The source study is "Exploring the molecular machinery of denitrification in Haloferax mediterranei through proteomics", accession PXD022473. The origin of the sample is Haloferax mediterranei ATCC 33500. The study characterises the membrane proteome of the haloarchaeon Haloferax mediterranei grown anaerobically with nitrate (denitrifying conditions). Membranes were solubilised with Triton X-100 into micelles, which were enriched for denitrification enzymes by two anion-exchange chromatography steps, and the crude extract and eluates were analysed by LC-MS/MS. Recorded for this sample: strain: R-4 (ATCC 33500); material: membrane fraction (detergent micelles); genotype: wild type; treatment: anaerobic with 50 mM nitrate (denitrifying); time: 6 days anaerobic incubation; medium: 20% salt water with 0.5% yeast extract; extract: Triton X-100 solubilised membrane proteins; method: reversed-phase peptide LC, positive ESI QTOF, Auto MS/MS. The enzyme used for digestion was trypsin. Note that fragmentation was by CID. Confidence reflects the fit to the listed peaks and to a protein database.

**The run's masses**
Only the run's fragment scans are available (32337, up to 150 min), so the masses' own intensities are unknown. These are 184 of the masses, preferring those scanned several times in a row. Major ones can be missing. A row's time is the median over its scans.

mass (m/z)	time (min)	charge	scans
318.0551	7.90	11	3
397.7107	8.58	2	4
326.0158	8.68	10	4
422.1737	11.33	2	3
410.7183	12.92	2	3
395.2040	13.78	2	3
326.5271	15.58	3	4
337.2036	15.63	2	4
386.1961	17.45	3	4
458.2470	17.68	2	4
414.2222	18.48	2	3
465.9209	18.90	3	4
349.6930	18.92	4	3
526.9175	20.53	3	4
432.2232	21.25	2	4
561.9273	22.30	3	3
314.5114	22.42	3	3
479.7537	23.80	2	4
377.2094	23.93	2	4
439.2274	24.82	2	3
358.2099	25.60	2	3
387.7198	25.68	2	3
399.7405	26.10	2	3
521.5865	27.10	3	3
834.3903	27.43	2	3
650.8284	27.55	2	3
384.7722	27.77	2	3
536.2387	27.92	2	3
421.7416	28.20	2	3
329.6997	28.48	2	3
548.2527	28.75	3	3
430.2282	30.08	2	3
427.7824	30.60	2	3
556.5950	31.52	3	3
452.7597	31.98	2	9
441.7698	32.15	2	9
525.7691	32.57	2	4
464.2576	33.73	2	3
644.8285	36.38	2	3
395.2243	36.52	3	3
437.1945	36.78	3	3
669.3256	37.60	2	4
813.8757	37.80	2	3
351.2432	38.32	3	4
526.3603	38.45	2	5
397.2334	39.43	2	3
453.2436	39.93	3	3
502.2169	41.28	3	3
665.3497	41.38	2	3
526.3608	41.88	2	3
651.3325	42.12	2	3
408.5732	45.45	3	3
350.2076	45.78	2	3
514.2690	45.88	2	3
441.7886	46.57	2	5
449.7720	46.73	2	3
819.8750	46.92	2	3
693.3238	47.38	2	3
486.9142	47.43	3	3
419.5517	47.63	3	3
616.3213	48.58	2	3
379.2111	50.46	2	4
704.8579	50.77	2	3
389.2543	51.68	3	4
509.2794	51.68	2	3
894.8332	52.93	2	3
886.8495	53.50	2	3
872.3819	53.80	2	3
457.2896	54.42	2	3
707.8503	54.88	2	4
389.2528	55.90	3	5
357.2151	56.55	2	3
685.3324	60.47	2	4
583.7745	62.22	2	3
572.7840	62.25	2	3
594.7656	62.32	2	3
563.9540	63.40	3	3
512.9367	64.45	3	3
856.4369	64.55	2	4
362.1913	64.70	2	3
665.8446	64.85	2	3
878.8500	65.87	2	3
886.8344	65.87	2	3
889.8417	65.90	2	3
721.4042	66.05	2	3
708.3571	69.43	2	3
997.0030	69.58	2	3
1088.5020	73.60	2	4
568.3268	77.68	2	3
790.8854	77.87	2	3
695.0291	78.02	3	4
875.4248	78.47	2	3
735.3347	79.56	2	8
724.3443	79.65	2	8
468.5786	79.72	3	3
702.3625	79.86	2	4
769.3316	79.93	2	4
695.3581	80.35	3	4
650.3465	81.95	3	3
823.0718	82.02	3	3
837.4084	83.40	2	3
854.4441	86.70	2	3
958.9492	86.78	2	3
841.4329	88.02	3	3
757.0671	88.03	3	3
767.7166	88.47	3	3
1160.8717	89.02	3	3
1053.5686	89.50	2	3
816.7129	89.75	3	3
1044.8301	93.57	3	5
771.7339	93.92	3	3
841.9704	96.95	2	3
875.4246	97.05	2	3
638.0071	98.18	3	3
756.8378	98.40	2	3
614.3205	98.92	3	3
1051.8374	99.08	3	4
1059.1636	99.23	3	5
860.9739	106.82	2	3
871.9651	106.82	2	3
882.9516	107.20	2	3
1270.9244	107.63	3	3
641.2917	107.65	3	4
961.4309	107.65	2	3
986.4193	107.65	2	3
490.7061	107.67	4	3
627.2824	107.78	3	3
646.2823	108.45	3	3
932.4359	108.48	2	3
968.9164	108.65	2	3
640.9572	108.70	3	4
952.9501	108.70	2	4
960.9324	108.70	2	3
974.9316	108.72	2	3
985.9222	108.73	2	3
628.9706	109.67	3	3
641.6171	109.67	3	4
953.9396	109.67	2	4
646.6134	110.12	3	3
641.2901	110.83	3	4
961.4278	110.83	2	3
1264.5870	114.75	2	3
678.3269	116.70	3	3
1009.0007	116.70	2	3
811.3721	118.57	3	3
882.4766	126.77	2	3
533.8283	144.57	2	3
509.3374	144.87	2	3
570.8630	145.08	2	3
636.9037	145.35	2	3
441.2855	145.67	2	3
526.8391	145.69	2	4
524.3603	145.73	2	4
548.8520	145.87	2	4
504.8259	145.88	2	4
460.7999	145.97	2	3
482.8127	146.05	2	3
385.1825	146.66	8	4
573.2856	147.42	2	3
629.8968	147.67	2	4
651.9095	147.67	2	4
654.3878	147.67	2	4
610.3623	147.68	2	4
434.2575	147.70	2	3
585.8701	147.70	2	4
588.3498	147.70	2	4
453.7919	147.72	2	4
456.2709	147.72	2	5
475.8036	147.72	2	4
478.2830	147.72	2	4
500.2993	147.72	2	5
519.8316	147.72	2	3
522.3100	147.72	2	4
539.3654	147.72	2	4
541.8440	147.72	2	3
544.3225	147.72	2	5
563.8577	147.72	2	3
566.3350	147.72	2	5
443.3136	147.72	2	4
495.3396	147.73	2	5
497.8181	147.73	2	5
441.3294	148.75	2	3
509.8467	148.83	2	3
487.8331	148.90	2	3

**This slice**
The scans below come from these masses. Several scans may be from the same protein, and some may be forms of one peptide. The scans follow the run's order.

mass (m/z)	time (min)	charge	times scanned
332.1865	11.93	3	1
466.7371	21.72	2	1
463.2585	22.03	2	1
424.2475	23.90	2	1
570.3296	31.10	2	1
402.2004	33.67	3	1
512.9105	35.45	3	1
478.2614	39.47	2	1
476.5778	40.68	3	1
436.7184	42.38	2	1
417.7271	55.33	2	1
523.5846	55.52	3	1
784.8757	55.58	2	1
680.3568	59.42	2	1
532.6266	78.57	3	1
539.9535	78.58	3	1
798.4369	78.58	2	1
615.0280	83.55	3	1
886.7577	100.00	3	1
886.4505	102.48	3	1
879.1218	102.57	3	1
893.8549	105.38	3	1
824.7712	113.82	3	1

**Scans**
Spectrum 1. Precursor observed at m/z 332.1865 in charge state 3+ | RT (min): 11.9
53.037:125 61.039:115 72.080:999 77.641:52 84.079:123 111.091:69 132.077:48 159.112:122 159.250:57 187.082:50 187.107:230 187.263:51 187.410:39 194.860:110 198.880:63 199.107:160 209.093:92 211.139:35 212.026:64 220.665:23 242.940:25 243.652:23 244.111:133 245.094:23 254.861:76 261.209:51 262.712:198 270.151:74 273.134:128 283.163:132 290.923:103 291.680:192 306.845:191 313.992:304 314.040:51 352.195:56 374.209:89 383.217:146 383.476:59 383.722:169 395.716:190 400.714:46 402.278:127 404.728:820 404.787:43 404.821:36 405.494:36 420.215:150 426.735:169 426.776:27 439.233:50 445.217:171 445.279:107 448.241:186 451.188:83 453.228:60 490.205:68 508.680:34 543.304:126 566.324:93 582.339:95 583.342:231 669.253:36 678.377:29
Proposed peptide: not identified

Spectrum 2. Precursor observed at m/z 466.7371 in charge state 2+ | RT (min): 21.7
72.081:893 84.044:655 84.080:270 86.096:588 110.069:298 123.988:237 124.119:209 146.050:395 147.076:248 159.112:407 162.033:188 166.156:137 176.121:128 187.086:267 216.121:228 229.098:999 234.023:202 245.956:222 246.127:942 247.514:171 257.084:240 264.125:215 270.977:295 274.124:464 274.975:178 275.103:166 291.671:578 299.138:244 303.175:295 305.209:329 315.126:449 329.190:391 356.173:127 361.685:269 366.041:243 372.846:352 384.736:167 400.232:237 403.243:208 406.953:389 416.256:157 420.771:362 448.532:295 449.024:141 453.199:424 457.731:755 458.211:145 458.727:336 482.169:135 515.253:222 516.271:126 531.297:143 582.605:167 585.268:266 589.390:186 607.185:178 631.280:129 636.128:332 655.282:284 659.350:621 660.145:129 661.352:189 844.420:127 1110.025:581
Proposed peptide: C[Carbamidomethyl]IENIQR
Match probability: 0.85
Alternative assignments: another sequence or form (0.15)
Protein: UDP-N-acetyl-D-mannosamine dehydrogenase (E6P09_00970, A0A4P8P1H3)
Assignments:
72.081 893 none
84.044 655 imm E-18
84.080 270 none
86.096 588 imm L/I
110.069 298 none
123.988 237 none
124.119 209 none
146.050 395 none
147.076 248 none
159.112 407 none
162.033 188 none
166.156 137 none
176.121 128 none
187.086 267 none
216.121 228 none
229.098 999 none
234.023 202 none
245.956 222 none
246.127 942 a2
247.514 171 none
257.084 240 none
264.125 215 none
270.977 295 none
274.124 464 b2
274.975 178 none
275.103 166 none
291.671 578 none
299.138 244 none
303.175 295 y2
305.209 329 none
315.126 449 none
329.190 391 none
356.173 127 none
361.685 269 none
366.041 243 none
372.846 352 none
384.736 167 none
400.232 237 none
403.243 208 none
406.953 389 none
416.256 157 y3
420.771 362 none
448.532 295 none
449.024 141 none
453.199 424 none
457.731 755 prec-18^2
458.211 145 none
458.727 336 none
482.169 135 none
515.253 222 none
516.271 126 none
531.297 143 none
582.605 167 none
585.268 266 none
589.390 186 none
607.185 178 none
631.280 129 none
636.128 332 none
655.282 284 none
659.350 621 y5
660.145 129 none
661.352 189 none
844.420 127 none
1110.025 581 none

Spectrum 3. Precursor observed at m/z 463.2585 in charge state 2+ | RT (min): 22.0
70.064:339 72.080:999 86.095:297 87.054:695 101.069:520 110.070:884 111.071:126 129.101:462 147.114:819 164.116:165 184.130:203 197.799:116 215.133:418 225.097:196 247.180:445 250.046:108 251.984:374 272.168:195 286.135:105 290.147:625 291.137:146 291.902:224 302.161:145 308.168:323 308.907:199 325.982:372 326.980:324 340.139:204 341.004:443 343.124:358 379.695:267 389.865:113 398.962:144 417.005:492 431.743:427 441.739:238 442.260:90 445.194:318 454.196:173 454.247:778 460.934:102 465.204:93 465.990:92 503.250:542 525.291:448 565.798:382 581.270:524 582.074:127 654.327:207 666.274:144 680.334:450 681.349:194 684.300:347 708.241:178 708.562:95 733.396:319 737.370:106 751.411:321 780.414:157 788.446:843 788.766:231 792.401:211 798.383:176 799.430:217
Proposed peptide: HSLENVVK
Match probability: 0.95
Protein: UDP-N-acetyl-D-mannosamine dehydrogenase (E6P09_00970, A0A4P8P1H3)
Assignments:
70.064 339 none
72.080 999 imm V
86.095 297 imm L/I
87.054 695 imm N
101.069 520 none
110.070 884 imm H
111.071 126 none
129.101 462 y1-18
147.114 819 y1
164.116 165 none
184.130 203 none
197.799 116 none
215.133 418 none
225.097 196 b2
247.180 445 none
250.046 108 none
251.984 374 none
272.168 195 none
286.135 105 none
290.147 625 none
291.137 146 b5^2
291.902 224 none
302.161 145 none
308.168 323 none
308.907 199 none
325.982 372 none
326.980 324 none
340.139 204 none
341.004 443 none
343.124 358 none
379.695 267 none
389.865 113 none
398.962 144 none
417.005 492 none
431.743 427 none
441.739 238 none
442.260 90 y4-17
445.194 318 none
454.196 173 none
454.247 778 prec-18^2
460.934 102 none
465.204 93 none
465.990 92 none
503.250 542 none
525.291 448 none
565.798 382 none
581.270 524 b5
582.074 127 none
654.327 207 none
666.274 144 none
680.334 450 b6
681.349 194 none
684.300 347 none
708.241 178 none
708.562 95 none
733.396 319 none
737.370 106 none
751.411 321 none
780.414 157 none
788.446 843 y7
788.766 231 none
792.401 211 none
798.383 176 none
799.430 217 none

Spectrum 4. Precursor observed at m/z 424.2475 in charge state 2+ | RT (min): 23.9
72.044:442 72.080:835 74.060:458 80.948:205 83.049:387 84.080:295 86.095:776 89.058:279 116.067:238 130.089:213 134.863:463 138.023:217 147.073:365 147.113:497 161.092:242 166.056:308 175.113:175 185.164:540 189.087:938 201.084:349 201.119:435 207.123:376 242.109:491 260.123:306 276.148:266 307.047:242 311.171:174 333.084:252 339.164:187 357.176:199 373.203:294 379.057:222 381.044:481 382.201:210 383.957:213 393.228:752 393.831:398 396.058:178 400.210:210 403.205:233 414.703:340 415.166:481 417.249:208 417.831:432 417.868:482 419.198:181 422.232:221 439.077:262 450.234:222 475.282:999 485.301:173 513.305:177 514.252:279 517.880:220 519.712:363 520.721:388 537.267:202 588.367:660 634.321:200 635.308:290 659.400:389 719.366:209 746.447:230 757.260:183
Proposed peptide: TSAIGGTIK
Match probability: 0.99
Protein: UDP-N-acetyl-D-mannosamine dehydrogenase (E6P09_00970, A0A4P8P1H3)
Assignments:
72.044 442 none
72.080 835 none
74.060 458 a1
80.948 205 none
83.049 387 none
84.080 295 imm K-17
86.095 776 imm L/I
89.058 279 none
116.067 238 none
130.089 213 y1-17
134.863 463 none
138.023 217 none
147.073 365 none
147.113 497 y1
161.092 242 a2
166.056 308 none
175.113 175 none
185.164 540 none
189.087 938 b2
201.084 349 none
201.119 435 y4-17^2
207.123 376 none
242.109 491 b3-18
260.123 306 b3
276.148 266 none
307.047 242 none
311.171 174 none
333.084 252 none
339.164 187 none
357.176 199 none
373.203 294 b4
379.057 222 none
381.044 481 none
382.201 210 none
383.957 213 none
393.228 752 none
393.831 398 none
396.058 178 none
400.210 210 none
403.205 233 none
414.703 340 none
415.166 481 none
417.249 208 none
417.831 432 none
417.868 482 none
419.198 181 none
422.232 221 none
439.077 262 none
450.234 222 none
475.282 999 y5
485.301 173 none
513.305 177 none
514.252 279 none
517.880 220 none
519.712 363 none
520.721 388 none
537.267 202 none
588.367 660 y6
634.321 200 none
635.308 290 none
659.400 389 y7
719.366 209 none
746.447 230 y8
757.260 183 none

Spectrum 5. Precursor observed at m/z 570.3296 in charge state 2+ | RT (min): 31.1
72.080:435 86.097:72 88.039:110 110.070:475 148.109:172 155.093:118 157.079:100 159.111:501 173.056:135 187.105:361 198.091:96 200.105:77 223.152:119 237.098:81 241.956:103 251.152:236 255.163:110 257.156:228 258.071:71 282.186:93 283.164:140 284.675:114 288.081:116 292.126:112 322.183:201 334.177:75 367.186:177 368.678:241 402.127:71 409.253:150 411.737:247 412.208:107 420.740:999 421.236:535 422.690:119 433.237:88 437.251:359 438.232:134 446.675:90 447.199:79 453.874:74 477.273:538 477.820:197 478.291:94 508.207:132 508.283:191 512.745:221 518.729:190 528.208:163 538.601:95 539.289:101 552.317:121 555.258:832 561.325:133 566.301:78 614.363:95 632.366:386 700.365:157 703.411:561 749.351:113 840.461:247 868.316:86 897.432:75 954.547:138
Proposed peptide: SVLHAGTTVVR
Match probability: 0.99
Protein: Ca2+-transporting ATPase (BM92_04550, M0J568)
Assignments:
72.080 435 imm V
86.097 72 imm L/I
88.039 110 none
110.070 475 imm H
148.109 172 none
155.093 118 none
157.079 100 none
159.111 501 a2
173.056 135 none
187.105 361 b2
198.091 96 none
200.105 77 none
223.152 119 none
237.098 81 none
241.956 103 none
251.152 236 none
255.163 110 none
257.156 228 y2-17
258.071 71 none
282.186 93 b3-18
283.164 140 b6^2
284.675 114 none
288.081 116 none
292.126 112 none
322.183 201 int LHA
334.177 75 none
367.186 177 none
368.678 241 none
402.127 71 none
409.253 150 a4
411.737 247 y8-18^2
412.208 107 none
420.740 999 y8^2
421.236 535 none
422.690 119 none
433.237 88 none
437.251 359 b4
438.232 134 none
446.675 90 none
447.199 79 none
453.874 74 none
477.273 538 y9^2
477.820 197 none
478.291 94 none
508.207 132 none
508.283 191 b5
512.745 221 none
518.729 190 none
528.208 163 none
538.601 95 none
539.289 101 none
552.317 121 none
555.258 832 none
561.325 133 prec-18^2
566.301 78 none
614.363 95 y6-18
632.366 386 y6
700.365 157 none
703.411 561 y7
749.351 113 none
840.461 247 y8
868.316 86 none
897.432 75 none
954.547 138 none

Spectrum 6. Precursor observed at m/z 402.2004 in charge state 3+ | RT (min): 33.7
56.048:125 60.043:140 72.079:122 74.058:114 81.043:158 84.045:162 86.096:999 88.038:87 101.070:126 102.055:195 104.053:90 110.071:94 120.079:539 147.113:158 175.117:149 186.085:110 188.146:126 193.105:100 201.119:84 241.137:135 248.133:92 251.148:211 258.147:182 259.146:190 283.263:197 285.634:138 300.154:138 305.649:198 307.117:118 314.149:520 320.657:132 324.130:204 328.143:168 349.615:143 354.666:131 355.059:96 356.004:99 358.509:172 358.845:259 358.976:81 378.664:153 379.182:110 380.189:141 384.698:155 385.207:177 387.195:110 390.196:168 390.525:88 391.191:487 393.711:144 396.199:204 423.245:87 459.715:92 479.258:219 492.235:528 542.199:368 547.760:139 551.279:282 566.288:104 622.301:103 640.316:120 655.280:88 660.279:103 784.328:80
Proposed peptide: LHEVSFTSER
Match probability: 0.90
Protein: Ca2+-transporting ATPase (BM92_04550, M0J568)
Assignments:
56.048 125 none
60.043 140 imm S
72.079 122 imm V
74.058 114 imm T
81.043 158 none
84.045 162 none
86.096 999 imm L/I
88.038 87 none
101.070 126 none
102.055 195 imm E
104.053 90 none
110.071 94 imm H
120.079 539 imm F
147.113 158 none
175.117 149 y1
186.085 110 none
188.146 126 none
193.105 100 none
201.119 84 none
241.137 135 none
248.133 92 none
251.148 211 b2
258.147 182 none
259.146 190 none
283.263 197 none
285.634 138 none
300.154 138 none
305.649 198 none
307.117 118 none
314.149 520 none
320.657 132 none
324.130 204 none
328.143 168 none
349.615 143 none
354.666 131 y6-18^2
355.059 96 none
356.004 99 none
358.509 172 none
358.845 259 none
358.976 81 none
378.664 153 none
379.182 110 none
380.189 141 b3
384.698 155 none
385.207 177 none
387.195 110 none
390.196 168 none
390.525 88 none
391.191 487 y3
393.711 144 none
396.199 204 prec-18^3
423.245 87 none
459.715 92 none
479.258 219 b4
492.235 528 y4
542.199 368 none
547.760 139 none
551.279 282 none
566.288 104 b5
622.301 103 none
640.316 120 none
655.280 88 none
660.279 103 none
784.328 80 none

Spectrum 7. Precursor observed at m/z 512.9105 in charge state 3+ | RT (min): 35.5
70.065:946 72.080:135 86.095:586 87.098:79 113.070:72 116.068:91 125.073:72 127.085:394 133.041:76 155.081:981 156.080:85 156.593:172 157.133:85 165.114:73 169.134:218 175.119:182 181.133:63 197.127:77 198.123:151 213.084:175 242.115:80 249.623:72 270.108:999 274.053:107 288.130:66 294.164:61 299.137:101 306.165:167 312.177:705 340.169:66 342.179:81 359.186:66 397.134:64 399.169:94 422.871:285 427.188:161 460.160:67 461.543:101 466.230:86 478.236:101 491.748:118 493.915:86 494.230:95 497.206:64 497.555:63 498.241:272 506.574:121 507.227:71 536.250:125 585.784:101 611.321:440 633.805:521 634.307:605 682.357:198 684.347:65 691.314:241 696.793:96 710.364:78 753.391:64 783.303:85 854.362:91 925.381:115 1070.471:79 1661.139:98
Proposed peptide: GPDPVDSDAALADHR via the M+1 peak
Match probability: 0.99
Protein: Ca2+-transporting ATPase (BM92_04550, M0J568)
Assignments:
70.065 946 imm P
72.080 135 imm V
86.095 586 imm L/I
87.098 79 imm L/I iso1
113.070 72 none
116.068 91 none
125.073 72 none
127.085 394 a2
133.041 76 none
155.081 981 b2
156.080 85 none
156.593 172 y2^2
157.133 85 none
165.114 73 none
169.134 218 int PV-28
175.119 182 y1
181.133 63 none
197.127 77 int PV
198.123 151 none
213.084 175 int PD
242.115 80 a3
249.623 72 y4^2
270.108 999 b3
274.053 107 none
288.130 66 none
294.164 61 y2-18
299.137 101 none
306.165 167 y5^2
312.177 705 y2
340.169 66 none
342.179 81 none
359.186 66 none
397.134 64 none
399.169 94 none
422.871 285 y12^3
427.188 161 none
460.160 67 none
461.543 101 none
466.230 86 b5
478.236 101 y9^2
491.748 118 none
493.915 86 none
494.230 95 none
497.206 64 none
497.555 63 none
498.241 272 y4
506.574 121 prec-18^3
507.227 71 none
536.250 125 none
585.784 101 none
611.321 440 y5
633.805 521 y12^2
634.307 605 y12^2 iso1
682.357 198 y6
684.347 65 none
691.314 241 y13^2
696.793 96 none
710.364 78 none
753.391 64 y7
783.303 85 b8
854.362 91 b9
925.381 115 b10
1070.471 79 y10
1661.139 98 none

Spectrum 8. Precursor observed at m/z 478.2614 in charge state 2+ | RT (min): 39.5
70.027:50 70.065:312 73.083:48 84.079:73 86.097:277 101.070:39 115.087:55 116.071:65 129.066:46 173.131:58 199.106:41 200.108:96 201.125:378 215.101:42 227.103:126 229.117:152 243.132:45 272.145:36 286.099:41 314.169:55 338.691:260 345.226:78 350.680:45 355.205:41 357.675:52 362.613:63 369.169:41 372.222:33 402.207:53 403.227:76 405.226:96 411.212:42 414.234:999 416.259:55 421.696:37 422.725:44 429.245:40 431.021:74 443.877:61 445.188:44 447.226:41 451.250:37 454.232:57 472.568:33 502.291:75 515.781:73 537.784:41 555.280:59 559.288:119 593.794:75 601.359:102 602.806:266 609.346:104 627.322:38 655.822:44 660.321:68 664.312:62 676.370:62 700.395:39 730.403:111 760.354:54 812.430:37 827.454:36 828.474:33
Proposed peptide: GAPEVVLDR
Match probability: 0.90
Protein: Ca2+-transporting ATPase (BM92_04550, M0J568)
Assignments:
70.027 50 none
70.065 312 imm P
73.083 48 none
84.079 73 none
86.097 277 imm L/I
101.070 39 a2
115.087 55 none
116.071 65 none
129.066 46 b2
173.131 58 none
199.106 41 none
200.108 96 none
201.125 378 none
215.101 42 none
227.103 126 none
229.117 152 none
243.132 45 none
272.145 36 none
286.099 41 none
314.169 55 none
338.691 260 none
345.226 78 none
350.680 45 none
355.205 41 none
357.675 52 none
362.613 63 none
369.169 41 none
372.222 33 none
402.207 53 none
403.227 76 y3
405.226 96 y7-18^2
411.212 42 none
414.234 999 y7^2
416.259 55 none
421.696 37 none
422.725 44 none
429.245 40 none
431.021 74 none
443.877 61 none
445.188 44 none
447.226 41 none
451.250 37 none
454.232 57 b5
472.568 33 none
502.291 75 y4
515.781 73 none
537.784 41 none
555.280 59 none
559.288 119 none
593.794 75 none
601.359 102 y5
602.806 266 none
609.346 104 none
627.322 38 none
655.822 44 none
660.321 68 none
664.312 62 none
676.370 62 none
700.395 39 none
730.403 111 y6
760.354 54 none
812.430 37 none
827.454 36 y7
828.474 33 none

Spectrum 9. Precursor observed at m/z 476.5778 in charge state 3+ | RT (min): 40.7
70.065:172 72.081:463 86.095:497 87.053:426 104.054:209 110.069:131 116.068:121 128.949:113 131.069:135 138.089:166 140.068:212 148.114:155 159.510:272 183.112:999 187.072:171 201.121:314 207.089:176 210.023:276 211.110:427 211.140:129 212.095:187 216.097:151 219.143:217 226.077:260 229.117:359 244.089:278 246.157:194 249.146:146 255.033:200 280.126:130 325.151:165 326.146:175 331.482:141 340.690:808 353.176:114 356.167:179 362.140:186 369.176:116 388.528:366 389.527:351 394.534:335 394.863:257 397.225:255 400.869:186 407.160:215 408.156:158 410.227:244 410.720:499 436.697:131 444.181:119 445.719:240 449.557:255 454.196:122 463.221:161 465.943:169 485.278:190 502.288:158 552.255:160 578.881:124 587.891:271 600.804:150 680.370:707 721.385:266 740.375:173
Proposed peptide: unknown

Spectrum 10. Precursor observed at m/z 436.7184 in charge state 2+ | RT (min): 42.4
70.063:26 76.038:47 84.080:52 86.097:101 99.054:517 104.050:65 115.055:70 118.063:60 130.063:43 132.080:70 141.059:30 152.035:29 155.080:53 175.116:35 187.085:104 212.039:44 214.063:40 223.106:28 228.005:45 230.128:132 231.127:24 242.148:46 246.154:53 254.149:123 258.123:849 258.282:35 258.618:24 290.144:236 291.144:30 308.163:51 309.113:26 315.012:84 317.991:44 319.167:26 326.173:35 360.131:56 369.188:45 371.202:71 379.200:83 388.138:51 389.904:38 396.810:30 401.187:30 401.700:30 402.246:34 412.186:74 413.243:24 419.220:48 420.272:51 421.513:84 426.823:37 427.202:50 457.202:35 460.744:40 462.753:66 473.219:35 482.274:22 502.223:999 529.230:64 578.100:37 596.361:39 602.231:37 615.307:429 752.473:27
Proposed peptide: AWLPDDR
Match probability: 0.90
Protein: Ca2+-transporting ATPase (BM92_04550, M0J568)
Assignments:
70.063 26 imm P
76.038 47 none
84.080 52 none
86.097 101 imm L/I
99.054 517 none
104.050 65 none
115.055 70 none
118.063 60 none
130.063 43 none
132.080 70 none
141.059 30 none
152.035 29 none
155.080 53 none
175.116 35 y1
187.085 104 none
212.039 44 none
214.063 40 none
223.106 28 none
228.005 45 none
230.128 132 a2
231.127 24 none
242.148 46 none
246.154 53 none
254.149 123 none
258.123 849 b2
258.282 35 none
258.618 24 none
290.144 236 y2
291.144 30 none
308.163 51 none
309.113 26 none
315.012 84 none
317.991 44 none
319.167 26 none
326.173 35 none
360.131 56 none
369.188 45 none
371.202 71 b3
379.200 83 none
388.138 51 none
389.904 38 none
396.810 30 none
401.187 30 none
401.700 30 none
402.246 34 none
412.186 74 none
413.243 24 none
419.220 48 none
420.272 51 none
421.513 84 none
426.823 37 none
427.202 50 none
457.202 35 none
460.744 40 none
462.753 66 none
473.219 35 none
482.274 22 none
502.223 999 y4
529.230 64 none
578.100 37 none
596.361 39 none
602.231 37 none
615.307 429 y5
752.473 27 none

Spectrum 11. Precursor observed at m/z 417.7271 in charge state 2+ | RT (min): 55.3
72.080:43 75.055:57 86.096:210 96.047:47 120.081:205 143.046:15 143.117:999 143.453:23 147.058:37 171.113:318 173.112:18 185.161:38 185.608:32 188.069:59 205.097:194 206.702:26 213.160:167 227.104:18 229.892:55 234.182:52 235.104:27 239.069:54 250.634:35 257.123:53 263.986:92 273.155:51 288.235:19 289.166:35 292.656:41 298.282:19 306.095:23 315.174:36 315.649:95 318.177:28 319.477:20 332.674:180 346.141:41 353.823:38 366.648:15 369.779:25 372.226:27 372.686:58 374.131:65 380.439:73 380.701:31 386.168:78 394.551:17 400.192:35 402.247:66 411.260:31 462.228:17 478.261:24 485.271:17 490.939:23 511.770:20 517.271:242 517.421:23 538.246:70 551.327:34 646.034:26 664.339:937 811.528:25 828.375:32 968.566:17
Proposed peptide: not identified

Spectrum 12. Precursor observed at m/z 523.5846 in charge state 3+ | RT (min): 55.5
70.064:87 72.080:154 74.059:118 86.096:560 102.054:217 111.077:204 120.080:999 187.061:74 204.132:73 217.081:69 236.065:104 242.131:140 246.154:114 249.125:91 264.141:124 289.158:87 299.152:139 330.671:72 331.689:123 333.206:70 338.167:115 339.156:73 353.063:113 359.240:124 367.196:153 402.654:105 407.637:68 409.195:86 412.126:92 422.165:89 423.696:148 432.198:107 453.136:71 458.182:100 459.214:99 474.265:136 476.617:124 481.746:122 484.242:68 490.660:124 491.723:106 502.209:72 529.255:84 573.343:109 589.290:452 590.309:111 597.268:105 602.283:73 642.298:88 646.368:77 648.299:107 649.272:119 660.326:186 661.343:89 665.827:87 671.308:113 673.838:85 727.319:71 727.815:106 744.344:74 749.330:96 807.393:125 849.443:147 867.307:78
Proposed peptide: IETTTSEFADDALR
Match probability: 0.90
Protein: Ca2+-transporting ATPase (BM92_04550, M0J568)
Assignments:
70.064 87 none
72.080 154 none
74.059 118 imm T
86.096 560 imm L/I
102.054 217 imm E
111.077 204 none
120.080 999 imm F
187.061 74 none
204.132 73 none
217.081 69 none
236.065 104 none
242.131 140 none
246.154 114 none
249.125 91 none
264.141 124 none
289.158 87 none
299.152 139 none
330.671 72 y6^2
331.689 123 none
333.206 70 none
338.167 115 none
339.156 73 none
353.063 113 none
359.240 124 y3
367.196 153 none
402.654 105 none
407.637 68 none
409.195 86 y11^3
412.126 92 none
422.165 89 none
423.696 148 none
432.198 107 none
453.136 71 none
458.182 100 none
459.214 99 none
474.265 136 y4
476.617 124 none
481.746 122 none
484.242 68 none
490.660 124 none
491.723 106 none
502.209 72 none
529.255 84 none
573.343 109 none
589.290 452 y5
590.309 111 none
597.268 105 none
602.283 73 none
642.298 88 none
646.368 77 none
648.299 107 none
649.272 119 none
660.326 186 y6
661.343 89 none
665.827 87 none
671.308 113 none
673.838 85 none
727.319 71 none
727.815 106 none
744.344 74 b7-18
749.330 96 none
807.393 125 y7
849.443 147 none
867.307 78 none

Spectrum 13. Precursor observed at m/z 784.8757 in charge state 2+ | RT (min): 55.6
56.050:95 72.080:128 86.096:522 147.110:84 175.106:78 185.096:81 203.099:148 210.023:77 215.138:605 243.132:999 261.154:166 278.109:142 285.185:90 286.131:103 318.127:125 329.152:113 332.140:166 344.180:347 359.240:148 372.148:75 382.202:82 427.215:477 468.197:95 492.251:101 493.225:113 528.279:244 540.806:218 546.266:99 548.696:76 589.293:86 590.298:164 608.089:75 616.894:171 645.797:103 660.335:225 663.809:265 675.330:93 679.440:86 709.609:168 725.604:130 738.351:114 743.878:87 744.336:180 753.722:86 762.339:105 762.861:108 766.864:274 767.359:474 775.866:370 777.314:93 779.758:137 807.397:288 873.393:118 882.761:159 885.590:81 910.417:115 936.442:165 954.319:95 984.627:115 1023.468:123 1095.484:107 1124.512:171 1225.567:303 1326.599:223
The same neutral mass as scan 12, at another charge and at about the same time. Shared peaks include scan 12's y3, y5, y6 and y7.
Proposed peptide: IETTTSEFADDALR
Match probability: 0.99
Protein: Ca2+-transporting ATPase (BM92_04550, M0J568)
Assignments:
56.050 95 none
72.080 128 none
86.096 522 imm L/I
147.110 84 none
175.106 78 none
185.096 81 none
203.099 148 none
210.023 77 none
215.138 605 a2
243.132 999 b2
261.154 166 none
278.109 142 none
285.185 90 none
286.131 103 none
318.127 125 int TSE
329.152 113 none
332.140 166 none
344.180 347 b3
359.240 148 y3
372.148 75 none
382.202 82 none
427.215 477 b4-18
468.197 95 none
492.251 101 none
493.225 113 none
528.279 244 none
540.806 218 none
546.266 99 b5
548.696 76 none
589.293 86 y5
590.298 164 none
608.089 75 none
616.894 171 none
645.797 103 none
660.335 225 y6
663.809 265 y12^2
675.330 93 none
679.440 86 none
709.609 168 none
725.604 130 none
738.351 114 none
743.878 87 none
744.336 180 b7-18
753.722 86 none
762.339 105 b7
762.861 108 none
766.864 274 none
767.359 474 none
775.866 370 prec-18^2
777.314 93 none
779.758 137 none
807.397 288 y7
873.393 118 none
882.761 159 none
885.590 81 none
910.417 115 none
936.442 165 y8
954.319 95 none
984.627 115 none
1023.468 123 y9
1095.484 107 b10
1124.512 171 y10
1225.567 303 y11
1326.599 223 y12

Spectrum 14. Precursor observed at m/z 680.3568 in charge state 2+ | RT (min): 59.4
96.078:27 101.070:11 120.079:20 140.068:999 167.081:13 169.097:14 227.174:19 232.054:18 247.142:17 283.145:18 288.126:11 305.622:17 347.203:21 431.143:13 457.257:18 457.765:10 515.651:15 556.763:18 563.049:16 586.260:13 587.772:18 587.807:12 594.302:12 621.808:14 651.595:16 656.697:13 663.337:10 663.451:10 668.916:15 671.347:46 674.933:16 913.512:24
Proposed peptide: QGFNPNLIETAR
Match probability: 0.90
Protein: UDP-N-acetyl-D-mannosamine dehydrogenase (E6P09_00970, A0A4P8P1H3)
Assignments:
96.078 27 none
101.070 11 a1
120.079 20 imm F
140.068 999 none
167.081 13 none
169.097 14 none
227.174 19 none
232.054 18 none
247.142 17 none
283.145 18 none
288.126 11 none
305.622 17 none
347.203 21 y3
431.143 13 none
457.257 18 y8^2
457.765 10 none
515.651 15 none
556.763 18 none
563.049 16 none
586.260 13 none
587.772 18 none
587.807 12 y10^2
594.302 12 none
621.808 14 none
651.595 16 none
656.697 13 none
663.337 10 none
663.451 10 none
668.916 15 none
671.347 46 prec-18^2
674.933 16 none
913.512 24 y8

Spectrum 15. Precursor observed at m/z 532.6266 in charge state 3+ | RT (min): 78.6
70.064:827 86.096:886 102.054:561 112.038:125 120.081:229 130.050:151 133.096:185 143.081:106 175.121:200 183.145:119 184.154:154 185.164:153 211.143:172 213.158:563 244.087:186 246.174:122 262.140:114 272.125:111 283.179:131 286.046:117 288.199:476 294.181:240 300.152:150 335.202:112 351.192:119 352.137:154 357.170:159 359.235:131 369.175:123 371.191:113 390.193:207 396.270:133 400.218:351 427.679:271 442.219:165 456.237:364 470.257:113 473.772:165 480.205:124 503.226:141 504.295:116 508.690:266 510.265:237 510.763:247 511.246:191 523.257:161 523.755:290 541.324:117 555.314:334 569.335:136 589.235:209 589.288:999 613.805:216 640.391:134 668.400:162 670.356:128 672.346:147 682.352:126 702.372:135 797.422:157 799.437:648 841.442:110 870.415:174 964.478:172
Proposed peptide: VLVDGAIEPLGDELR
Match probability: 0.99
Protein: Ca2+-transporting ATPase (BM92_04550, M0J568)
Assignments:
70.064 827 imm P
86.096 886 imm L/I
102.054 561 imm E
112.038 125 none
120.081 229 none
130.050 151 none
133.096 185 none
143.081 106 none
175.121 200 y1
183.145 119 none
184.154 154 none
185.164 153 a2
211.143 172 none
213.158 563 b2
244.087 186 none
246.174 122 none
262.140 114 none
272.125 111 int VDG
283.179 131 none
286.046 117 none
288.199 476 y2
294.181 240 none
300.152 150 none
335.202 112 none
351.192 119 none
352.137 154 none
357.170 159 none
359.235 131 none
369.175 123 none
371.191 113 int GAIE
390.193 207 none
396.270 133 none
400.218 351 y7^2
427.679 271 none
442.219 165 none
456.237 364 none
470.257 113 none
473.772 165 none
480.205 124 none
503.226 141 none
504.295 116 none
508.690 266 none
510.265 237 none
510.763 247 none
511.246 191 none
523.257 161 none
523.755 290 none
541.324 117 none
555.314 334 b6
569.335 136 none
589.235 209 none
589.288 999 y5
613.805 216 none
640.391 134 none
668.400 162 b7
670.356 128 none
672.346 147 none
682.352 126 none
702.372 135 y6
797.422 157 none
799.437 648 y7
841.442 110 none
870.415 174 none
964.478 172 none

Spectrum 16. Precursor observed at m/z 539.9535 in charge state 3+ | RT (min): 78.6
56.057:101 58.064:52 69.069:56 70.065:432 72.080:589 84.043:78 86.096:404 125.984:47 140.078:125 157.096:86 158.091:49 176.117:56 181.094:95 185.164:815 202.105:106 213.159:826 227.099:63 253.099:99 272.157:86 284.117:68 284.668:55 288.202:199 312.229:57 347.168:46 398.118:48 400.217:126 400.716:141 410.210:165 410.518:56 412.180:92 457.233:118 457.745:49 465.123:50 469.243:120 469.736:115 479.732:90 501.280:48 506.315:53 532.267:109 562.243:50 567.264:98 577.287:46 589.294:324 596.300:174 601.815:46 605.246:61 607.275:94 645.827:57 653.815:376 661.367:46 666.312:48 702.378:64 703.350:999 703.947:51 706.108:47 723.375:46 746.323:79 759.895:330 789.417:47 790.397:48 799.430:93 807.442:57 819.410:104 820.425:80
Against scan 15, this peptide measures about 21.98 Da heavier. Recurring here: that scan's b2, y2, y5, y6, y7 and y7^2.
Proposed peptide: VLVDGAIEPLGDELR plus a sodium ion in place of a proton (+21.982 Da), site not determined
Match probability: 0.90
Protein: Ca2+-transporting ATPase (BM92_04550, M0J568)
Assignments:
56.057 101 none
58.064 52 none
69.069 56 none
70.065 432 imm P
72.080 589 imm V
84.043 78 imm E-18
86.096 404 imm L/I
125.984 47 none
140.078 125 none
157.096 86 none
158.091 49 y1-17
176.117 56 none
181.094 95 none
185.164 815 a2
202.105 106 none
213.159 826 b2
227.099 63 none
253.099 99 none
272.157 86 none
284.117 68 none
284.668 55 none
288.202 199 y2
312.229 57 b3
347.168 46 none
398.118 48 none
400.217 126 y7^2
400.716 141 none
410.210 165 none
410.518 56 none
412.180 92 none
457.233 118 none
457.745 49 none
465.123 50 none
469.243 120 none
469.736 115 none
479.732 90 none
501.280 48 none
506.315 53 none
532.267 109 y4
562.243 50 none
567.264 98 none
577.287 46 none
589.294 324 y5
596.300 174 y11^2
601.815 46 none
605.246 61 none
607.275 94 none
645.827 57 none
653.815 376 y12^2
661.367 46 none
666.312 48 none
702.378 64 y6
703.350 999 y13^2
703.947 51 none
706.108 47 none
723.375 46 none
746.323 79 none
759.895 330 y14^2
789.417 47 none
790.397 48 none
799.430 93 y7
807.442 57 none
819.410 104 b8
820.425 80 none

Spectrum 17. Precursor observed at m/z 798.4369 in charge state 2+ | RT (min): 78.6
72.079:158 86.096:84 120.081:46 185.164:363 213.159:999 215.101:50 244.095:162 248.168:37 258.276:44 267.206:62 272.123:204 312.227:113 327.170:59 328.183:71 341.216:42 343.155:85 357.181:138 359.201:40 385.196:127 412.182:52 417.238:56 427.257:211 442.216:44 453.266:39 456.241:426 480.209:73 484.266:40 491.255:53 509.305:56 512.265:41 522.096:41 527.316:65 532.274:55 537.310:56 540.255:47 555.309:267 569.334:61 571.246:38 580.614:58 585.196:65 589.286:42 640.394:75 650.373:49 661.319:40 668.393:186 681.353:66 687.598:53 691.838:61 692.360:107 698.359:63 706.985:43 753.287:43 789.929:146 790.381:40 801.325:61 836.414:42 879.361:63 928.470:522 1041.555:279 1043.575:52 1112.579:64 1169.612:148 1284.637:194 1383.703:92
Same neutral mass as scan 15, at another charge and at about the same time. Recurring here: that scan's b2, b6, b7 and y5.
Proposed peptide: VLVDGAIEPLGDELR
Match probability: 0.99
Protein: Ca2+-transporting ATPase (BM92_04550, M0J568)
Assignments:
72.079 158 imm V
86.096 84 imm L/I
120.081 46 none
185.164 363 a2
213.159 999 b2
215.101 50 int VD
244.095 162 none
248.168 37 none
258.276 44 none
267.206 62 none
272.123 204 int VDG
312.227 113 b3
327.170 59 none
328.183 71 int LVD
341.216 42 none
343.155 85 none
357.181 138 none
359.201 40 none
385.196 127 none
412.182 52 none
417.238 56 y3
427.257 211 b4
442.216 44 none
453.266 39 int IEPL
456.241 426 none
480.209 73 none
484.266 40 none
491.255 53 none
509.305 56 none
512.265 41 none
522.096 41 none
527.316 65 a6
532.274 55 y4
537.310 56 b6-18
540.255 47 none
555.309 267 b6
569.334 61 none
571.246 38 none
580.614 58 none
585.196 65 none
589.286 42 y5
640.394 75 none
650.373 49 none
661.319 40 none
668.393 186 b7
681.353 66 none
687.598 53 none
691.838 61 none
692.360 107 y13^2
698.359 63 none
706.985 43 none
753.287 43 none
789.929 146 prec-17^2
790.381 40 none
801.325 61 none
836.414 42 none
879.361 63 none
928.470 522 y8
1041.555 279 y9
1043.575 52 none
1112.579 64 y10
1169.612 148 y11
1284.637 194 y12
1383.703 92 y13

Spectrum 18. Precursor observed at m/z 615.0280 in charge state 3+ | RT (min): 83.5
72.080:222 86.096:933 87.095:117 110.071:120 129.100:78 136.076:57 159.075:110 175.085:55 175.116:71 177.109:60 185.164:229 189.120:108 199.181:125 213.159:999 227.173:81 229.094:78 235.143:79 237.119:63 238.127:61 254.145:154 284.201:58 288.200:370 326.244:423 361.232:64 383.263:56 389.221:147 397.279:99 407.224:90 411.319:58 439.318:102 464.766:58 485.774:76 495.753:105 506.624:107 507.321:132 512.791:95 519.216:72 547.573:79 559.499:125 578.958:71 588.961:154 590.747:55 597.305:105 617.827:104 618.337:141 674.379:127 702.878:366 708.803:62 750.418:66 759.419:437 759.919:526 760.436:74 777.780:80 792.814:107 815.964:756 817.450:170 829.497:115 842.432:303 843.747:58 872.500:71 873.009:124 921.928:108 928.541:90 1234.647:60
Proposed peptide: VLILGLTYKPNVEDIR
Match probability: 0.99
Protein: UDP-N-acetyl-D-mannosamine dehydrogenase (E6P09_00970, A0A4P8P1H3)
Assignments:
72.080 222 imm V
86.096 933 imm L/I
87.095 117 none
110.071 120 none
129.100 78 none
136.076 57 imm Y
159.075 110 none
175.085 55 none
175.116 71 y1
177.109 60 none
185.164 229 a2
189.120 108 none
199.181 125 none
213.159 999 b2
227.173 81 none
229.094 78 none
235.143 79 none
237.119 63 none
238.127 61 none
254.145 154 none
284.201 58 none
288.200 370 y2
326.244 423 b3
361.232 64 none
383.263 56 none
389.221 147 int YKP
397.279 99 int LILG
407.224 90 none
411.319 58 none
439.318 102 none
464.766 58 none
485.774 76 y8^2
495.753 105 none
506.624 107 none
507.321 132 none
512.791 95 none
519.216 72 none
547.573 79 none
559.499 125 none
578.958 71 none
588.961 154 none
590.747 55 none
597.305 105 none
617.827 104 y10^2
618.337 141 none
674.379 127 y11^2
702.878 366 y12^2
708.803 62 none
750.418 66 y13-18^2
759.419 437 y13^2
759.919 526 y13^2 iso1
760.436 74 none
777.780 80 none
792.814 107 none
815.964 756 y14^2
817.450 170 none
829.497 115 none
842.432 303 y7
843.747 58 none
872.500 71 y15^2
873.009 124 y15^2 iso1
921.928 108 none
928.541 90 none
1234.647 60 y10

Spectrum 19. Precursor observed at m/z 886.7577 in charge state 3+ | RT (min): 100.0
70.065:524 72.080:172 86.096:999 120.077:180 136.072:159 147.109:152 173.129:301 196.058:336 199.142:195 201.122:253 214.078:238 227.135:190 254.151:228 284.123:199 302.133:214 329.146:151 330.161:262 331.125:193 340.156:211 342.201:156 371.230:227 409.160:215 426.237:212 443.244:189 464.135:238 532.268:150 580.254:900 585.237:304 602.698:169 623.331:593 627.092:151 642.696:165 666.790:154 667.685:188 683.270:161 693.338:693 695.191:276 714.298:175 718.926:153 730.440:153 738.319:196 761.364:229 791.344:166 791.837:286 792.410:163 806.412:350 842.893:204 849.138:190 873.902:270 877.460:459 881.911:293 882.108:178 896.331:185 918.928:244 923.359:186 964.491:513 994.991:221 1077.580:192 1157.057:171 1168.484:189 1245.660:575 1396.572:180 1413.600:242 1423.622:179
Proposed peptide: TVELDDDNGPELDPALSALLSC[Carbamidomethyl]GTR
Match probability: 0.90
Protein: Ca2+-transporting ATPase (BM92_04550, M0J568)
Assignments:
70.065 524 imm P
72.080 172 imm V
86.096 999 imm L/I
120.077 180 none
136.072 159 none
147.109 152 none
173.129 301 a2
196.058 336 none
199.142 195 none
201.122 253 b2
214.078 238 none
227.135 190 none
254.151 228 none
284.123 199 int GPE
302.133 214 none
329.146 151 none
330.161 262 b3
331.125 193 none
340.156 211 none
342.201 156 int VEL
371.230 227 none
409.160 215 none
426.237 212 none
443.244 189 b4
464.135 238 none
532.268 150 none
580.254 900 y5
585.237 304 none
602.698 169 none
623.331 593 y12^2
627.092 151 none
642.696 165 none
666.790 154 none
667.685 188 none
683.270 161 none
693.338 693 y6
695.191 276 none
714.298 175 none
718.926 153 none
730.440 153 none
738.319 196 none
761.364 229 none
791.344 166 none
791.837 286 none
792.410 163 none
806.412 350 y7
842.893 204 none
849.138 190 none
873.902 270 none
877.460 459 y8
881.911 293 none
882.108 178 none
896.331 185 none
918.928 244 none
923.359 186 none
964.491 513 y9
994.991 221 none
1077.580 192 y10
1157.057 171 none
1168.484 189 b11-17
1245.660 575 y12
1396.572 180 b13-17
1413.600 242 b13
1423.622 179 none

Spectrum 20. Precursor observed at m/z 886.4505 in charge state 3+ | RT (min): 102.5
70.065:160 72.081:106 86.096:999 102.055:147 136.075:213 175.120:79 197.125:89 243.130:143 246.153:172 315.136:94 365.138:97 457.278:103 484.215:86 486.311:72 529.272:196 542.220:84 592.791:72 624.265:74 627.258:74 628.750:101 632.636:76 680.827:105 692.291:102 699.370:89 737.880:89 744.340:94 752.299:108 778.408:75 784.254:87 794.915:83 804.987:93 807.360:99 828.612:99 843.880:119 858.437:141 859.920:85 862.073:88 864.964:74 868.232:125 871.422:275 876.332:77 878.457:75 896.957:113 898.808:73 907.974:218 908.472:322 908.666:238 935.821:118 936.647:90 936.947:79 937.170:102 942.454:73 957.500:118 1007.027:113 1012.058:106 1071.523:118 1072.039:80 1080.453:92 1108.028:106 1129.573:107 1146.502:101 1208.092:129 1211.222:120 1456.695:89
Proposed peptide: EISADEVVPGDIIILEAGDAVPADAR + a sodium ion in place of a proton (+21.982 Da) (site open)
Match probability: 0.40
Alternative assignments: another sequence or form (0.60)
Protein: Ca2+-transporting ATPase (BM92_04550, M0J568), if the peptide is right
Assignments:
70.065 160 imm P
72.081 106 imm V
86.096 999 imm L/I
102.055 147 a1
136.075 213 none
175.120 79 y1
197.125 89 int VP
243.130 143 b2
246.153 172 y2
315.136 94 none
365.138 97 none
457.278 103 none
484.215 86 none
486.311 72 none
529.272 196 y5
542.220 84 none
592.791 72 y12^2
624.265 74 none
627.258 74 b6-18
628.750 101 none
632.636 76 none
680.827 105 none
692.291 102 none
699.370 89 y7
737.880 89 none
744.340 94 b7
752.299 108 none
778.408 75 none
784.254 87 none
794.915 83 none
804.987 93 none
807.360 99 none
828.612 99 none
843.880 119 none
858.437 141 none
859.920 85 none
862.073 88 none
864.964 74 none
868.232 125 none
871.422 275 y9
876.332 77 none
878.457 75 none
896.957 113 none
898.808 73 none
907.974 218 y18^2
908.472 322 y18^2 iso1
908.666 238 none
935.821 118 none
936.647 90 none
936.947 79 none
937.170 102 none
942.454 73 y10
957.500 118 y19^2
1007.027 113 y20^2
1012.058 106 none
1071.523 118 y11
1072.039 80 none
1080.453 92 none
1108.028 106 none
1129.573 107 none
1146.502 101 none
1208.092 129 y24^2
1211.222 120 none
1456.695 89 none

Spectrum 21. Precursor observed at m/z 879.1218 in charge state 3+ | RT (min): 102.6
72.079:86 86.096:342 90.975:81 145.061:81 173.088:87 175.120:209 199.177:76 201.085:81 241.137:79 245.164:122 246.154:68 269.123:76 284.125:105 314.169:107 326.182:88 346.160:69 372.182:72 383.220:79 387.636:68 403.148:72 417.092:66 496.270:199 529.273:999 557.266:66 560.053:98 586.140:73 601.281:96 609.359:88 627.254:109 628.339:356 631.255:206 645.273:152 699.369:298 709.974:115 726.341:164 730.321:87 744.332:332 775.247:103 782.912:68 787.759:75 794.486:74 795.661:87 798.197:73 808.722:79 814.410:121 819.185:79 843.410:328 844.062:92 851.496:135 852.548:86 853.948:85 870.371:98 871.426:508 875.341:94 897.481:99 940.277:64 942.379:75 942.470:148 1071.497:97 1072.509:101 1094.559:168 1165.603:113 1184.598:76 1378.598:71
Proposed peptide: EISADEVVPGDIIILEAGDAVPADAR
Match probability: 0.99
Protein: Ca2+-transporting ATPase (BM92_04550, M0J568)
Assignments:
72.079 86 imm V
86.096 342 imm L/I
90.975 81 none
145.061 81 none
173.088 87 none
175.120 209 y1
199.177 76 none
201.085 81 none
241.137 79 none
245.164 122 none
246.154 68 y2
269.123 76 none
284.125 105 int PAD
314.169 107 int LEA
326.182 88 none
346.160 69 none
372.182 72 none
383.220 79 none
387.636 68 none
403.148 72 int SADE
417.092 66 none
496.270 199 none
529.273 999 y5
557.266 66 none
560.053 98 none
586.140 73 none
601.281 96 none
609.359 88 int PGDIII
627.254 109 b6-18
628.339 356 y6
631.255 206 none
645.273 152 b6
699.369 298 y7
709.974 115 none
726.341 164 b7-18
730.321 87 none
744.332 332 b7
775.247 103 none
782.912 68 none
787.759 75 none
794.486 74 none
795.661 87 none
798.197 73 none
808.722 79 none
814.410 121 y8
819.185 79 none
843.410 328 b8
844.062 92 none
851.496 135 none
852.548 86 none
853.948 85 none
870.371 98 none
871.426 508 y9
875.341 94 none
897.481 99 none
940.277 64 none
942.379 75 none
942.470 148 y10
1071.497 97 y11
1072.509 101 y11 iso1
1094.559 168 none
1165.603 113 none
1184.598 76 y12
1378.598 71 none

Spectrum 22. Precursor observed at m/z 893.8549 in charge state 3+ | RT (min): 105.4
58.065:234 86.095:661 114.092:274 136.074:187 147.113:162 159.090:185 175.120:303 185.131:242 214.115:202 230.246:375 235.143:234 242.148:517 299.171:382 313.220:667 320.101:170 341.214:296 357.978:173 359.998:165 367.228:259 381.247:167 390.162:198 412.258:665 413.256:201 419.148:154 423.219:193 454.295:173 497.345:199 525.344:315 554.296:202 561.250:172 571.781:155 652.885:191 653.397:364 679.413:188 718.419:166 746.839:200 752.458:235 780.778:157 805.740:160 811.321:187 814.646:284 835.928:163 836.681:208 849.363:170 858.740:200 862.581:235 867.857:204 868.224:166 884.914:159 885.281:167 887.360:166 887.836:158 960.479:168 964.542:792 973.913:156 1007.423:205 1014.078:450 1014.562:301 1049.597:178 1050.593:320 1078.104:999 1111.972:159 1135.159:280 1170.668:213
Proposed peptide: LAGVALGAVPLVAATAVETEKPYVIAR
Match probability: 0.90
Protein: Orotate phosphoribosyltransferase (pyrE, I3R1E7)
Assignments:
58.065 234 none
86.095 661 imm L/I
114.092 274 none
136.074 187 imm Y
147.113 162 none
159.090 185 none
175.120 303 y1
185.131 242 b2
214.115 202 none
230.246 375 none
235.143 234 none
242.148 517 b3
299.171 382 int AGVA
313.220 667 a4
320.101 170 none
341.214 296 b4
357.978 173 none
359.998 165 none
367.228 259 none
381.247 167 int AVPL
390.162 198 none
412.258 665 b5
413.256 201 none
419.148 154 none
423.219 193 none
454.295 173 none
497.345 199 a6
525.344 315 b6
554.296 202 none
561.250 172 none
571.781 155 none
652.885 191 none
653.397 364 b8
679.413 188 none
718.419 166 y6
746.839 200 none
752.458 235 b9
780.778 157 none
805.740 160 none
811.321 187 none
814.646 284 none
835.928 163 none
836.681 208 none
849.363 170 none
858.740 200 none
862.581 235 none
867.857 204 none
868.224 166 none
884.914 159 none
885.281 167 none
887.360 166 none
887.836 158 prec-18^3
960.479 168 none
964.542 792 y18^2
973.913 156 none
1007.423 205 none
1014.078 450 y19^2
1014.562 301 none
1049.597 178 y20^2
1050.593 320 none
1078.104 999 y21^2
1111.972 159 none
1135.159 280 none
1170.668 213 none

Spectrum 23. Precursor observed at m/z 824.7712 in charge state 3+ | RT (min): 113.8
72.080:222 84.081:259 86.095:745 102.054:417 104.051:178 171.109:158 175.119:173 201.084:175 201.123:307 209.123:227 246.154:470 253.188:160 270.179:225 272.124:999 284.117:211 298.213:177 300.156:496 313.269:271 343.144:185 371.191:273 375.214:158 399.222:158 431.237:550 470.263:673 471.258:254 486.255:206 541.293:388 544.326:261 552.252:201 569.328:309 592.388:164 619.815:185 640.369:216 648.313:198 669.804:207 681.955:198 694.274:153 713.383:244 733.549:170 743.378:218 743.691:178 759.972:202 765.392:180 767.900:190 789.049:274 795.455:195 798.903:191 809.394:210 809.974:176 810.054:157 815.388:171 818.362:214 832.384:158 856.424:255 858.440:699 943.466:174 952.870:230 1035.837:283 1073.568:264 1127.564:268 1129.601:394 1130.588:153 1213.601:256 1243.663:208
Proposed peptide: AEAVVVATAMGTELGTIADQLGQAR
Match probability: 0.90
Protein: Ca2+-transporting ATPase (BM92_04550, M0J568)
Assignments:
72.080 222 imm V
84.081 259 none
86.095 745 imm L/I
102.054 417 imm E
104.051 178 imm M
171.109 158 none
175.119 173 y1
201.084 175 b2
201.123 307 none
209.123 227 none
246.154 470 y2
253.188 160 none
270.179 225 int AVV
272.124 999 b3
284.117 211 none
298.213 177 int VVV
300.156 496 int EAV
313.269 271 none
343.144 185 none
371.191 273 b4
375.214 158 none
399.222 158 int EAVV
431.237 550 y4
470.263 673 b5
471.258 254 none
486.255 206 none
541.293 388 none
544.326 261 y5
552.252 201 none
569.328 309 b6
592.388 164 none
619.815 185 none
640.369 216 b7
648.313 198 none
669.804 207 none
681.955 198 none
694.274 153 none
713.383 244 none
733.549 170 none
743.378 218 none
743.691 178 none
759.972 202 none
765.392 180 y15^2
767.900 190 none
789.049 274 none
795.455 195 none
798.903 191 none
809.394 210 none
809.974 176 none
810.054 157 none
815.388 171 none
818.362 214 none
832.384 158 none
856.424 255 none
858.440 699 y8
943.466 174 y19-18^2
952.870 230 none
1035.837 283 none
1073.568 264 none
1127.564 268 none
1129.601 394 y11
1130.588 153 none
1213.601 256 none
1243.663 208 none

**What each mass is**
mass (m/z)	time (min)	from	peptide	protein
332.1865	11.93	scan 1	unassigned	-
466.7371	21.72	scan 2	C[Carbamidomethyl]IENIQR	UDP-N-acetyl-D-mannosamine dehydrogenase (A0A4P8P1H3)
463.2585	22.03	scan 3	HSLENVVK	UDP-N-acetyl-D-mannosamine dehydrogenase (A0A4P8P1H3)
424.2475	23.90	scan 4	TSAIGGTIK	UDP-N-acetyl-D-mannosamine dehydrogenase (A0A4P8P1H3)
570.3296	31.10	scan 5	SVLHAGTTVVR	Ca2+-transporting ATPase (M0J568)
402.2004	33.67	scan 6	LHEVSFTSER	Ca2+-transporting ATPase (M0J568)
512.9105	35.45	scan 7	GPDPVDSDAALADHR via the M+1 peak	Ca2+-transporting ATPase (M0J568)
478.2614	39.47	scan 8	GAPEVVLDR	Ca2+-transporting ATPase (M0J568)
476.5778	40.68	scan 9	unassigned	-
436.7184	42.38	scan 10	AWLPDDR	Ca2+-transporting ATPase (M0J568)
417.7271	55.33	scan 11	unassigned	-
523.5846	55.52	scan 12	IETTTSEFADDALR	Ca2+-transporting ATPase (M0J568)
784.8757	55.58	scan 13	IETTTSEFADDALR	Ca2+-transporting ATPase (M0J568)
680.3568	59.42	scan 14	QGFNPNLIETAR	UDP-N-acetyl-D-mannosamine dehydrogenase (A0A4P8P1H3)
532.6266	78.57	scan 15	VLVDGAIEPLGDELR	Ca2+-transporting ATPase (M0J568)
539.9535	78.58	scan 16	VLVDGAIEPLGDELR and a sodium ion in place of a proton (+21.982 Da), position not fixed by the fragments	Ca2+-transporting ATPase (M0J568)
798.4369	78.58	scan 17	VLVDGAIEPLGDELR	Ca2+-transporting ATPase (M0J568)
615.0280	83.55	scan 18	VLILGLTYKPNVEDIR	UDP-N-acetyl-D-mannosamine dehydrogenase (A0A4P8P1H3)
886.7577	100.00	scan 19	TVELDDDNGPELDPALSALLSC[Carbamidomethyl]GTR	Ca2+-transporting ATPase (M0J568)
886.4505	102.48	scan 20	EISADEVVPGDIIILEAGDAVPADAR with a sodium ion in place of a proton (+21.982 Da) (unlocalised) (only a guess)	Ca2+-transporting ATPase (M0J568), if the peptide is right
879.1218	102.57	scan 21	EISADEVVPGDIIILEAGDAVPADAR	Ca2+-transporting ATPase (M0J568)
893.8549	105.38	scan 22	LAGVALGAVPLVAATAVETEKPYVIAR	pyrE
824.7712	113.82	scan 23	AEAVVVATAMGTELGTIADQLGQAR	Ca2+-transporting ATPase (M0J568)

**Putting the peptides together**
- Scans 2, 3, 4, 14 and 18: 5 peptides of UDP-N-acetyl-D-mannosamine dehydrogenase (E6P09_00970, A0A4P8P1H3). These scans cover residues 175-182, 221-227, 288-299 and 329-353 of its 442 residues.
- Scans 5, 6, 7, 8, 10, 12, 13, 15, 16, 17, 19, 21 and 23: 10 peptides of Ca2+-transporting ATPase (BM92_04550, M0J568). These scans cover residues 161-186, 210-235, 238-262, 376-407, 451-460, 483-491, 495-509 and 512-525 of its 921 residues. Scan 20 may belong here too.